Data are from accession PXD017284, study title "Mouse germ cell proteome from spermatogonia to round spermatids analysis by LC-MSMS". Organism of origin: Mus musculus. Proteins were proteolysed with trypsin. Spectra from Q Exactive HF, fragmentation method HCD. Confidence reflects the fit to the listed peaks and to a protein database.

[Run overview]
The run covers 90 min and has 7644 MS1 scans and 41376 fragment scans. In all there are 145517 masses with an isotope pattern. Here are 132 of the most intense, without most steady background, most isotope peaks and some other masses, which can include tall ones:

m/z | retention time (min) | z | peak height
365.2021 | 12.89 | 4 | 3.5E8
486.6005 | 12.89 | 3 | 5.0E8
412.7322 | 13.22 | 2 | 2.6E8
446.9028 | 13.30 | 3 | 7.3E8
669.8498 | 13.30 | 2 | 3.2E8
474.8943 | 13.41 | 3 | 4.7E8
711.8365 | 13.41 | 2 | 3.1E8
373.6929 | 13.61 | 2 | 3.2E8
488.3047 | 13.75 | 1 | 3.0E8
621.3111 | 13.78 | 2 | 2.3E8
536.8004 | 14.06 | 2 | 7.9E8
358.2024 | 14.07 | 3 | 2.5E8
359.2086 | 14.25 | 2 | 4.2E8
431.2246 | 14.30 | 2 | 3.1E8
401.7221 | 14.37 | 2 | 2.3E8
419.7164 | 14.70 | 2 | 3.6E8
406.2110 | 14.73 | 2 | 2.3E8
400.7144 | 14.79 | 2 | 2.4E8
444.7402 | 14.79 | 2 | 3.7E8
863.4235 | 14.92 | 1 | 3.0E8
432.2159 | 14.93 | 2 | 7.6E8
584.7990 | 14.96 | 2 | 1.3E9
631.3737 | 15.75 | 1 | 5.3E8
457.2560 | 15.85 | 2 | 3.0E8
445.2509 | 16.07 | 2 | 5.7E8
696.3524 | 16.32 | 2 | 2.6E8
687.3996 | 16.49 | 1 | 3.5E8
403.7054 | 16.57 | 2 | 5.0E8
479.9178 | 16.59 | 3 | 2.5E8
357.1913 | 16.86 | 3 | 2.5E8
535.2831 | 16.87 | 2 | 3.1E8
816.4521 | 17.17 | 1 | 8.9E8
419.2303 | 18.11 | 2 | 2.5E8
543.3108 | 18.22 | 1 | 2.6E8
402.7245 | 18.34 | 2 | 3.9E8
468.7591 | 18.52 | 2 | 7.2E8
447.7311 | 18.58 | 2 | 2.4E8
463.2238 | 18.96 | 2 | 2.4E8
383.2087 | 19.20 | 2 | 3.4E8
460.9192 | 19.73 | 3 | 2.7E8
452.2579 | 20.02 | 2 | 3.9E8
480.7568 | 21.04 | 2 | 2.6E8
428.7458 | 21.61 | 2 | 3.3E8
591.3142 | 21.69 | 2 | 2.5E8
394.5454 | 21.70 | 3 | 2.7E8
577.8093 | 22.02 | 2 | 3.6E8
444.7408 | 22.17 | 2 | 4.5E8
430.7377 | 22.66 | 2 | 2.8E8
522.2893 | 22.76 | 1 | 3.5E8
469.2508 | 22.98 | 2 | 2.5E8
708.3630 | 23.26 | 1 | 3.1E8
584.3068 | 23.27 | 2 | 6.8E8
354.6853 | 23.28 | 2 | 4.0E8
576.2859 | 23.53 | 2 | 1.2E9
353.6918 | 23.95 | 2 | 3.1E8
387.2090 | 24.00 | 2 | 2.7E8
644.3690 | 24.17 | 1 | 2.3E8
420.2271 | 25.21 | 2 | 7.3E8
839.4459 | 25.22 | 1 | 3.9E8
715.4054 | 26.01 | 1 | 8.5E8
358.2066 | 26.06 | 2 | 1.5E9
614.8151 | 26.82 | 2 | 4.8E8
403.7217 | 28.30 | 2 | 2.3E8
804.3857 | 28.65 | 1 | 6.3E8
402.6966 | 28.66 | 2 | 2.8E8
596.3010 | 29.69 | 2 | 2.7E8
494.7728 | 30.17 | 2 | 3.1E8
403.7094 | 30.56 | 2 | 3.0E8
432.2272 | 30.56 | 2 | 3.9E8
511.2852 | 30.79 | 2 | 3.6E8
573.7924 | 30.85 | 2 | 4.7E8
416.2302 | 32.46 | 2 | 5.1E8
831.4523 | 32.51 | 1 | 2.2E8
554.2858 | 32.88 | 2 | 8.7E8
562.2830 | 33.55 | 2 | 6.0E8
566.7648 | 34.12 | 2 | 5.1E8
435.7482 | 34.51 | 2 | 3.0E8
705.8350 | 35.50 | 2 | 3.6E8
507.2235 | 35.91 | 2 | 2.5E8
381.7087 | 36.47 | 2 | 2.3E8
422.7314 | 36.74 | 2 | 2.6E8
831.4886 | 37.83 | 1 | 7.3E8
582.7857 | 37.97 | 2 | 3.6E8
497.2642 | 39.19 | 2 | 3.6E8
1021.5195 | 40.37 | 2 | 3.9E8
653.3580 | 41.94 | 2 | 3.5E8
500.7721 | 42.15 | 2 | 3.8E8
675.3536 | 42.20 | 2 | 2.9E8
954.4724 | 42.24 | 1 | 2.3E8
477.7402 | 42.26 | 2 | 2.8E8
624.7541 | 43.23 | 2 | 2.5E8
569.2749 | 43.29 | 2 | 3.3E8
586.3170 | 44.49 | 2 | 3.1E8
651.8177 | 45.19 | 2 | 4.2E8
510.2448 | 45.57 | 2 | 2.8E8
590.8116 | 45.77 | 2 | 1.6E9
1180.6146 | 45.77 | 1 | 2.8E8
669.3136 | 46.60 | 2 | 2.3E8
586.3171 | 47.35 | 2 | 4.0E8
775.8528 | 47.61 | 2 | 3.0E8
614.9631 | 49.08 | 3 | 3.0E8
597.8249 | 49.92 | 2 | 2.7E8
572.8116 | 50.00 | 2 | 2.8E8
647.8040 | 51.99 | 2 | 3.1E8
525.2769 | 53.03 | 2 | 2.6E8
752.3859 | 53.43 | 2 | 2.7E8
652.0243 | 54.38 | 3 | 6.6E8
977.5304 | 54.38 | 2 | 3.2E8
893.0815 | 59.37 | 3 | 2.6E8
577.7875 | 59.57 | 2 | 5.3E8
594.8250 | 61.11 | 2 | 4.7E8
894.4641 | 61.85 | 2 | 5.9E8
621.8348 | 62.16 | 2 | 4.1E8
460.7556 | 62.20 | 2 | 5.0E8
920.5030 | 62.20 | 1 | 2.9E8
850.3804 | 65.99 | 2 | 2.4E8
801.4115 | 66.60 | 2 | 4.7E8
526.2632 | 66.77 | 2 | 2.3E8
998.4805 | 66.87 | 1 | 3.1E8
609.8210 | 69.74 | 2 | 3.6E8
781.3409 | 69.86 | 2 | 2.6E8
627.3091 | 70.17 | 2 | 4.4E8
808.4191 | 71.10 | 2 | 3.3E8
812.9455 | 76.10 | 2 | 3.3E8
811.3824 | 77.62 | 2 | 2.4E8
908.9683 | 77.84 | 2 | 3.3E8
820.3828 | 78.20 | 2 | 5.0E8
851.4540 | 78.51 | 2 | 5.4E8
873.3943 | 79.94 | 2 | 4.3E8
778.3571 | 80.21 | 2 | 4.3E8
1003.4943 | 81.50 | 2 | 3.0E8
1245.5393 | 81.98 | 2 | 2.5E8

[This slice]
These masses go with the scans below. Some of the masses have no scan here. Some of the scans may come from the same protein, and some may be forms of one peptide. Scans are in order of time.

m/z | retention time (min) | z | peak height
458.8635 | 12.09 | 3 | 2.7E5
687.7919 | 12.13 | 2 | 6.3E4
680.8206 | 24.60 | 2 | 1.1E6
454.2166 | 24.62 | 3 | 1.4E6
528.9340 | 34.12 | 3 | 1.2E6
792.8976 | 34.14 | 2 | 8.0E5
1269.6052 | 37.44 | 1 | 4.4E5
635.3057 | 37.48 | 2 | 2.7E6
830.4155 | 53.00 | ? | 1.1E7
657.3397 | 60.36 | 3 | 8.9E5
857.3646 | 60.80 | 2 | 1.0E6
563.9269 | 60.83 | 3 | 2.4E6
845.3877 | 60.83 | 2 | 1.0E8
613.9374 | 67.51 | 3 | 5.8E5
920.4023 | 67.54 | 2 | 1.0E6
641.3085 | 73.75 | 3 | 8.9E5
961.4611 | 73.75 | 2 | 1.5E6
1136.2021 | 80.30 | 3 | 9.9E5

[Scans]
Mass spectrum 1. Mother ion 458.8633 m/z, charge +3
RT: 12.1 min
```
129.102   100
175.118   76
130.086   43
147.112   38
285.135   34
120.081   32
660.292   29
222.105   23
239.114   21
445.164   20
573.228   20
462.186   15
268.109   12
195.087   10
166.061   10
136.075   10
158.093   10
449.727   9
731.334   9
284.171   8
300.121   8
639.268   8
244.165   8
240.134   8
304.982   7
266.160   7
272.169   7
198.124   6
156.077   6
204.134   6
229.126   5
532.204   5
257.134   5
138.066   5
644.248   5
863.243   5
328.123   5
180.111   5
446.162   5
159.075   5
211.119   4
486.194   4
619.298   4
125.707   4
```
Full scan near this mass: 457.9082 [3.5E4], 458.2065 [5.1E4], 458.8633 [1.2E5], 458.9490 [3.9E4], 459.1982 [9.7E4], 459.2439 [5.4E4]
Peak annotations:
- Imm-F, 120.081
- y1-H2O, 129.102
- y1-NH3, 130.086
- y1, 147.112
- y2-H2O, 266.160
- y2, 284.171
- b2, 285.135
- b3, 445.164
- b4, 573.228
- y6, 660.292
- y7, 731.334
Peptide: FHC[+57.0215]QAASDSSHK
Confidence: 0.99
From: Protein maelstrom homolog (Mael, Q8BVN9)

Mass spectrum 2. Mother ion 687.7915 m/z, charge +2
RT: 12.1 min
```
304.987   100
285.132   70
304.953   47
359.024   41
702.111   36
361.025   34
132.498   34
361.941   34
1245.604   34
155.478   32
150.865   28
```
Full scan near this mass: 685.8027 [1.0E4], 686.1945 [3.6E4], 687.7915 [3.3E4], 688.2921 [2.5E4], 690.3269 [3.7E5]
Peak annotations:
- b2, 285.132
Peptide: FHC[+57.0215]QAASDSSHK
Confidence: 0.60
From: Protein maelstrom homolog (Mael, Q8BVN9), if the peptide is right

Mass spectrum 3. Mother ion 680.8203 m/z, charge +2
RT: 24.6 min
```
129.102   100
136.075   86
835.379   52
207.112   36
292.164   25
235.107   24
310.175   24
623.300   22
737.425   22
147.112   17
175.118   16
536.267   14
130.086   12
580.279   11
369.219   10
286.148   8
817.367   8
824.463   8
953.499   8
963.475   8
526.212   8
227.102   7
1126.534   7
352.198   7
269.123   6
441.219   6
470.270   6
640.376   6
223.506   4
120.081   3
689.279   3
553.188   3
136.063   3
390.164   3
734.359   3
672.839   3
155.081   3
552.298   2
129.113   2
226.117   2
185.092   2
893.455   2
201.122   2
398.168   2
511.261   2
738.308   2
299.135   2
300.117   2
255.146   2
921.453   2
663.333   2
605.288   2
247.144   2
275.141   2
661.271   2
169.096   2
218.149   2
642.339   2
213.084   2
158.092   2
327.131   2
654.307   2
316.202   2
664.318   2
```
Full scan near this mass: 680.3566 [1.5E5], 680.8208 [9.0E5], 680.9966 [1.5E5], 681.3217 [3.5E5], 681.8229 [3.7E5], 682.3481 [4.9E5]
Peak annotations:
- y1-H2O, 129.102
- y1-NH3, 130.086
- Imm-Y, 136.075
- y1, 147.112
- internal SP, 185.092
- a2, 207.112
- internal PD, 213.084
- internal PE, 227.102
- b2, 235.107
- y2-H2O, 292.164
- internal YY-CO, 299.135
- internal PDS, 300.117
- y2, 310.175
- internal YY, 327.131
- internal PEY, 390.164
- b3, 398.168
- internal PDSPE, 526.212
- y4, 536.267
- y5-H2O, 605.288
- y5, 623.300
- y7-H2O, 817.367
- y7, 835.379
- y8, 963.475
- y9, 1126.534
Peptide: AYYKPDSPEYK
Confidence: 0.99
From: Protein polybromo-1 (Pbrm1, Q8BSQ9)

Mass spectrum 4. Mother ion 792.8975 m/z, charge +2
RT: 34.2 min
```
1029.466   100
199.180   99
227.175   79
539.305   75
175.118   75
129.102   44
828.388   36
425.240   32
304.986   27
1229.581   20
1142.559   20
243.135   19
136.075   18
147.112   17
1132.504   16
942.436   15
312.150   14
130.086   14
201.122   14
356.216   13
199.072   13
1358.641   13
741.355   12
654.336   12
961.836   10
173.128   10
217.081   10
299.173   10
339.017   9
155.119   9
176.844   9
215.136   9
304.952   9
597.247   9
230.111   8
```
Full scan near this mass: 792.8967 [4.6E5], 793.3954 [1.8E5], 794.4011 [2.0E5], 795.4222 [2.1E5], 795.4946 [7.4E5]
Peak annotations:
- internal SI-CO, 173.128
- y1, 175.118
- internal ES-H2O, 199.072
- a2, 199.180
- internal SI, 201.122
- internal LE-CO, 215.136
- internal ES, 217.081
- b2, 227.175
- internal LE, 243.135
- b3, 356.216
- b4-H2O, 425.240
- y4, 539.305
- y5, 654.336
- y6, 741.355
- y7, 828.388
- y8, 942.436
- y9, 1029.466
- y10, 1142.559
- y11, 1229.581
- y12, 1358.641
Peptide: LLESISNSSN[+0.9840]NIHR
Confidence: 0.95
From: Protein maelstrom homolog (Mael, Q8BVN9)

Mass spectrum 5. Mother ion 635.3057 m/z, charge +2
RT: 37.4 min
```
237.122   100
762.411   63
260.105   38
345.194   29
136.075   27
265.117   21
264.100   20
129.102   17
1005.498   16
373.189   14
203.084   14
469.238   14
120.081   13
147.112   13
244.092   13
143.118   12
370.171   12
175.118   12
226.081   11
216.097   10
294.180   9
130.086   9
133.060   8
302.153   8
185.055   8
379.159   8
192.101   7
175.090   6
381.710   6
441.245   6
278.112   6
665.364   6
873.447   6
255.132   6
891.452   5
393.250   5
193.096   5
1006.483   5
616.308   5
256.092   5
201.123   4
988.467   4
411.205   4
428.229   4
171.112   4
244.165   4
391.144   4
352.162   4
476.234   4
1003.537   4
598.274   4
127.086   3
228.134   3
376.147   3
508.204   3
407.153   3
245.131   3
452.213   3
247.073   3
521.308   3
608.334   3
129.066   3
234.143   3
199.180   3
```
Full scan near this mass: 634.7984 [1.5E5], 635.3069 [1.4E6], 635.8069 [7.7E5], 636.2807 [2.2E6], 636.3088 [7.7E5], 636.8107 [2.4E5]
Peak annotations:
- Imm-F, 120.081
- y1-H2O, 129.102
- y1-NH3, 130.086
- Imm-Y, 136.075
- y1, 147.112
- internal SQ, 216.097
- internal NE-H2O, 226.081
- internal QV, 228.134
- a2, 237.122
- internal NE, 244.092
- b2, 265.117
- internal YN, 278.112
- y2, 294.180
- internal PGSQ, 370.171
- b3, 379.159
- y7²⁺, 381.710
- y3, 393.250
- internal YNE, 407.153
- internal PGSQV, 469.238
- b4, 508.204
- y4, 521.308
- y5, 608.334
- internal PGSQVF, 616.308
- y6, 665.364
- y7, 762.411
- y8-H2O, 873.447
- y8, 891.452
- y9-NH3, 988.467
- y9, 1005.498
Peptide: TYNEPGSQVFK
Confidence: 0.99
From: Protein polybromo-1 (Pbrm1, Q8BSQ9)

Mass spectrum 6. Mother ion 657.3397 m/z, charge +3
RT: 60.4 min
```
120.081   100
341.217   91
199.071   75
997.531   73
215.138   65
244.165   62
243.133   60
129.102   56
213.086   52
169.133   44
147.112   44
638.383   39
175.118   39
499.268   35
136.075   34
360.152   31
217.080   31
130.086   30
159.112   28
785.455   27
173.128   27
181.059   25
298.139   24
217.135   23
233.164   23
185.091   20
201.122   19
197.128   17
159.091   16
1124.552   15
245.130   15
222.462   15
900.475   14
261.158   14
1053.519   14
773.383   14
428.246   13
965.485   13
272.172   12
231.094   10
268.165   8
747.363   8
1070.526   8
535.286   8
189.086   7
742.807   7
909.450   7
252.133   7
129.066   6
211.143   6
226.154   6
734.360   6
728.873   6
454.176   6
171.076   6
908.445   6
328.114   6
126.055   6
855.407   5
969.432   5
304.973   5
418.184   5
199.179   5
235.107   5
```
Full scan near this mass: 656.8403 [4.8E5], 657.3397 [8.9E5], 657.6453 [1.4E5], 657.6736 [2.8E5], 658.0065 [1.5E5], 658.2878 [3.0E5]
Peak annotations:
- y1-H2O, 129.102
- y1-NH3, 130.086
- y1, 147.112
- b4, 428.246
- b6, 638.383
- b16²⁺, 855.407
- b9, 965.485
Peptide: KELGPLPDDDDMASPKLK at M+1
Confidence: 0.45
Next best: SLC[+57.0215]KLSM[+15.9949]KPLGEGPPDPK (0.05)
More than one sequence is compatible with the scan.
From: Protein polybromo-1 (Pbrm1, Q8BSQ9), if the peptide is right

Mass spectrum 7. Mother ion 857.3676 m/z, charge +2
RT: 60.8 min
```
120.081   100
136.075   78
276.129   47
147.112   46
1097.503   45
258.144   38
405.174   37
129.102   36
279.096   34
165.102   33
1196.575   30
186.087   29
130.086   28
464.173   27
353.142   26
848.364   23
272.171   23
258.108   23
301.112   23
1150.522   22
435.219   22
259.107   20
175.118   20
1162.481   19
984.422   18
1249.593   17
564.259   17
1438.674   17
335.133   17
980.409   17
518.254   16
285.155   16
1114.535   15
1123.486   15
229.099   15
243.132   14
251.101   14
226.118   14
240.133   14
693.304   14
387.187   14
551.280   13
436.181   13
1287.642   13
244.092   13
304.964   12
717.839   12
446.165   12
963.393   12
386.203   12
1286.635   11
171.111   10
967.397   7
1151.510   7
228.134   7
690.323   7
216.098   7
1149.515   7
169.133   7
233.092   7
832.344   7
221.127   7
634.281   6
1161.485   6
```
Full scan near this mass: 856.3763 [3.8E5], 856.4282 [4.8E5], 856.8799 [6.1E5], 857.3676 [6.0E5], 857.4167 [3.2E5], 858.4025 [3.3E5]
Peak annotations:
- Imm-F, 120.081
- y1-H2O, 129.102
- y1-NH3, 130.086
- Imm-Y, 136.075
- y1, 147.112
- a2, 251.101
- y2-H2O, 258.144
- b2, 279.096
- internal GQV, 285.155
- internal DGQ, 301.112
- y3-H2O, 386.203
- y3-NH3, 387.187
- internal FQE, 405.174
- a4, 436.181
- b4-H2O, 446.165
- b4, 464.173
- y4, 551.280
- b6, 634.281
- prec-H2O²⁺, 848.364
Peptide: YDGQVAVFGSDFQEK with an aluminium ion in place of three protons (+23.958 Da) (unlocalised)
Confidence: 0.40
From: Ubiquitin-like modifier-activating enzyme 1 (Uba1, Q02053), if the peptide is right

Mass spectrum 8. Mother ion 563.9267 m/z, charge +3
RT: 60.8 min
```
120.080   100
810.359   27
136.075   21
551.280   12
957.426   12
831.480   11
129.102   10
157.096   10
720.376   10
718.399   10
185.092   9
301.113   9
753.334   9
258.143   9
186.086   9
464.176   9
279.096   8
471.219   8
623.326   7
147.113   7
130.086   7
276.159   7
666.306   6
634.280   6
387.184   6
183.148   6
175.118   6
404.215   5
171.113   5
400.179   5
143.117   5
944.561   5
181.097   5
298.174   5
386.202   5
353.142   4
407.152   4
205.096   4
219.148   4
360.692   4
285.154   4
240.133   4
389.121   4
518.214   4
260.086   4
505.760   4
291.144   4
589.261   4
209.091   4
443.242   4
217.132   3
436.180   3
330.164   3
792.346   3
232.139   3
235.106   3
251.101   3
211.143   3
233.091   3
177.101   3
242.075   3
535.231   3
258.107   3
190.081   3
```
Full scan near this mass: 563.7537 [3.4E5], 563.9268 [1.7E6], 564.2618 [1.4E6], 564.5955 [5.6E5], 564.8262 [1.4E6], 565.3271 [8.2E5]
Peak annotations:
- Imm-F, 120.080
- y1-H2O, 129.102
- y1-NH3, 130.086
- Imm-Y, 136.075
- internal VA-CO, 143.117
- y1, 147.113
- internal VA, 171.113
- internal FG-CO, 177.101
- internal GQ, 186.086
- internal FG, 205.096
- internal GSD-H2O, 242.075
- a2, 251.101
- internal QE, 258.107
- y2-H2O, 258.143
- internal GSD, 260.086
- b2, 279.096
- internal GQV, 285.154
- internal DGQ, 301.113
- y3-H2O, 386.202
- y3-NH3, 387.184
- internal DGQV, 400.179
- y3, 404.215
- internal FGSD, 407.152
- a4, 436.180
- b4, 464.176
- y4, 551.280
- b6, 634.280
- y5, 666.306
- y6, 753.334
- y7-H2O, 792.346
- y7, 810.359
- y8, 957.426
Peptide: YDGQVAVFGSDFQEK
Confidence: 0.99
From: Ubiquitin-like modifier-activating enzyme 1 (Uba1, Q02053)
Another precursor seems to contribute: SPIISEIIEK (2+), giving b2 185.092, b3 298.174, y6 718.399, y7 831.480, y8 944.561

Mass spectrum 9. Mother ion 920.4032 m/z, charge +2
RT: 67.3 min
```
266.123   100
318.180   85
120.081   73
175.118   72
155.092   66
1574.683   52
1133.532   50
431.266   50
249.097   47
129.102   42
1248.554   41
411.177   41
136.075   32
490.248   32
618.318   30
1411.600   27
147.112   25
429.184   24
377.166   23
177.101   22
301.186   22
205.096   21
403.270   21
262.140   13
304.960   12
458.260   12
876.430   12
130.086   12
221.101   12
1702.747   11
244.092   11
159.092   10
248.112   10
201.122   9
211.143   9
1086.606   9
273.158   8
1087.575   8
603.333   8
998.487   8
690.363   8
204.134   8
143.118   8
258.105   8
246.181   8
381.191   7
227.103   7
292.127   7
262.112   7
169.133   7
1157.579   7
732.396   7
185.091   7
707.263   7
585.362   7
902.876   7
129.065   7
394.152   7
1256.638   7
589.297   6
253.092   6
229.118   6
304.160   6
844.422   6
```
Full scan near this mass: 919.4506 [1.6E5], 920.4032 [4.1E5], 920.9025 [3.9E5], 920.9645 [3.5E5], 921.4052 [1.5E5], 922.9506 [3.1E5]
Peak annotations:
- Imm-Y, 136.075
- Imm-W, 159.092
- y1, 175.118
- internal N[+0.9840]Q, 244.092
- b2-H2O, 248.112
- b2-NH3, 249.097
- internal QE, 258.105
- b2, 266.123
- internal QY, 292.127
- b3-H2O, 411.177
- b3, 429.184
- y5, 690.363
- y6, 876.430
- y8, 1133.532
- y9, 1248.554
- y11, 1574.683
- y12, 1702.747
Peptide: HQYYN[+0.9840]QEWTLWDR
Confidence: 0.99
From: Ubiquitin-like modifier-activating enzyme 1 (Uba1, Q02053)

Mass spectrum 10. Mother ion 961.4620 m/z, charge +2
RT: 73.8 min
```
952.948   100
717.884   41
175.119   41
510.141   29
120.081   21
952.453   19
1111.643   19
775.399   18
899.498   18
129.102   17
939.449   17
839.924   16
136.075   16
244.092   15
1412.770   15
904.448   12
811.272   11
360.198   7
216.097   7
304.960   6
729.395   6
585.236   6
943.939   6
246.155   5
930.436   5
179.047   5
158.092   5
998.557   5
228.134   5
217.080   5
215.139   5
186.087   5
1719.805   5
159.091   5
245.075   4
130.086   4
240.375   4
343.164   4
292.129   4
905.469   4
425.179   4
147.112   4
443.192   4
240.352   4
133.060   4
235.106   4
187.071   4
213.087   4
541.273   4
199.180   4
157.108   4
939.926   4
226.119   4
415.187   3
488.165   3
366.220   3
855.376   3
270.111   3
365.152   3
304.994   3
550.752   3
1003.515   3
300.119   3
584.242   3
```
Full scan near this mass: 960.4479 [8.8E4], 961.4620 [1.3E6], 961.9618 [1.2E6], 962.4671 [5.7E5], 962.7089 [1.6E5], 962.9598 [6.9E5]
Peak annotations:
- y1-H2O, 157.108
- y1-NH3, 158.092
- y1, 175.119
- internal NA, 186.087
- internal DA, 187.071
- a2, 216.097
- b2, 244.092
- y2, 246.155
- y3, 360.198
- b4, 510.141
- y7, 729.395
- b7, 811.272
- y16²⁺, 839.924
- y9, 899.498
- y17²⁺, 904.448
- prec-H2O²⁺, 952.453
- prec-NH3²⁺, 952.948
- y10, 998.557
- y11, 1111.643
- y14, 1412.770
Peptide: NEEDATELVGLAQAVNAR and a sodium ion in place of a proton (+21.982 Da), position not fixed by the fragments
Confidence: 0.90
From: Ubiquitin-like modifier-activating enzyme 1 (Uba1, Q02053)

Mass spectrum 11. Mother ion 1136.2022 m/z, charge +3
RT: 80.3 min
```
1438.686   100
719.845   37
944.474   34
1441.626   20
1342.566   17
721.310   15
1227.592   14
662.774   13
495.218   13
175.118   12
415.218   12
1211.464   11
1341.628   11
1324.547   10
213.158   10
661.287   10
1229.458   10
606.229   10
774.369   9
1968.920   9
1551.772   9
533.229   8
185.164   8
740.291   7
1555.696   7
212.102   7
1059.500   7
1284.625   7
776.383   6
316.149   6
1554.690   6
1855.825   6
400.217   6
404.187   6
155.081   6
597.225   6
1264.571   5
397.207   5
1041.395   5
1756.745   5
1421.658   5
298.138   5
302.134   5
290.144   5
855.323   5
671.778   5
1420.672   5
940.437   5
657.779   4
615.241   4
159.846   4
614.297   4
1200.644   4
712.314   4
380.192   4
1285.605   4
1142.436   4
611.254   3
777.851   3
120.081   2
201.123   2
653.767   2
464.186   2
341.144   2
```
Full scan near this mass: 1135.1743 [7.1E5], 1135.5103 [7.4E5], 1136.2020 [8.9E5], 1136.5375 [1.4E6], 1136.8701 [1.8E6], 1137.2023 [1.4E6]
Peak annotations:
- Imm-F, 120.081
- internal PG, 155.081
- y1, 175.118
- internal IV-CO, 185.164
- internal SI, 201.123
- internal NP, 212.102
- internal IV, 213.158
- y2, 290.144
- internal ISD-H2O, 298.138
- internal SDV, 302.134
- internal ISD, 316.149
- internal GPAD, 341.144
- internal PGGPA, 380.192
- y3, 404.187
- internal VISD, 415.218
- b4, 464.186
- internal PGGPAD, 495.218
- y4, 533.229
- b11-H2O²⁺, 606.229
- b5, 611.254
- y11²⁺, 614.297
- b11²⁺, 615.241
- y5, 661.287
- b12-H2O²⁺, 662.774
- b12²⁺, 671.778
- b13-H2O²⁺, 712.314
- y14²⁺, 719.845
- b13²⁺, 721.310
- b6, 740.291
- y6, 774.369
- y15²⁺, 776.383
- b14²⁺, 777.851
- b7, 855.323
- y8, 944.474
- b9, 1041.395
- y9, 1059.500
- b10, 1142.436
- b11-H2O, 1211.464
- y11, 1227.592
- b11, 1229.458
- y12, 1284.625
- b12-H2O, 1324.547
- y13, 1341.628
- y14-H2O, 1420.672
- y14-NH3, 1421.658
- y14, 1438.686
- b13, 1441.626
- y15, 1551.772
- b14, 1554.690
- b14 isotope, 1555.696
- b16, 1756.745
- b17, 1855.825
- b18, 1968.920
Peptide: DNPHFEN[+0.9840]GETSIVISDVLPGGPADGLLQENDR
Confidence: 0.99
From: Tight junction protein 2 (Tjp2, Q9Z0U1)

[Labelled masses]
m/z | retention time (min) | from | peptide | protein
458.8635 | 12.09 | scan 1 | FHC[+57.0215]QAASDSSHK | Mael
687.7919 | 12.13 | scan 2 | FHC[+57.0215]QAASDSSHK (uncertain) | Mael, if the peptide is right
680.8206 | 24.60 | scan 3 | AYYKPDSPEYK | Pbrm1
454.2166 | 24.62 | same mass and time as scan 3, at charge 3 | AYYKPDSPEYK | Pbrm1
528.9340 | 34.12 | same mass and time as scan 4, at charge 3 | LLESISNSSN[+0.9840]NIHR | Mael
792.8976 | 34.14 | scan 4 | LLESISNSSN[+0.9840]NIHR | Mael
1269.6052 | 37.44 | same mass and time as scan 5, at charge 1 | TYNEPGSQVFK | Pbrm1
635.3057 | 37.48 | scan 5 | TYNEPGSQVFK | Pbrm1
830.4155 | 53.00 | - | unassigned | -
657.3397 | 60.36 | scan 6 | KELGPLPDDDDMASPKLK at M+1 (only a guess) | Pbrm1, if the peptide is right
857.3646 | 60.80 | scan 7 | YDGQVAVFGSDFQEK and an aluminium ion in place of three protons (+23.958 Da), position not fixed by the fragments (only a guess) | Uba1, if the peptide is right
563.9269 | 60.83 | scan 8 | YDGQVAVFGSDFQEK | Uba1
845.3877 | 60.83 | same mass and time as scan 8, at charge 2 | YDGQVAVFGSDFQEK | Uba1
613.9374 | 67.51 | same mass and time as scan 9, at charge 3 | HQYYN[+0.9840]QEWTLWDR | Uba1
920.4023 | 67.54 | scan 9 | HQYYN[+0.9840]QEWTLWDR | Uba1
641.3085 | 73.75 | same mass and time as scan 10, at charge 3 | NEEDATELVGLAQAVNAR with a sodium ion in place of a proton (+21.982 Da); the site is not settled | Uba1
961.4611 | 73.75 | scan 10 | NEEDATELVGLAQAVNAR with a sodium ion in place of a proton (+21.982 Da) (unlocalised) | Uba1
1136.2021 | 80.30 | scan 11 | DNPHFEN[+0.9840]GETSIVISDVLPGGPADGLLQENDR | Tjp2

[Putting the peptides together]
- Scans 1 and 4: 2 peptides of Protein maelstrom homolog (Mael, Q8BVN9). These scans cover residues 169-180 and 396-409 of its 434 residues. Scan 2 may belong here too.
- Scans 3 and 5: 2 peptides of Protein polybromo-1 (Pbrm1, Q8BSQ9). These scans cover residues 125-135 and 261-271 of its 1634 residues. Scan 6 may belong here too.
- Scans 8, 9 and 10: 3 peptides of Ubiquitin-like modifier-activating enzyme 1 (Uba1, Q02053). These scans cover residues 351-368, 451-465 and 945-957 of its 1058 residues. Scan 7 may belong here too.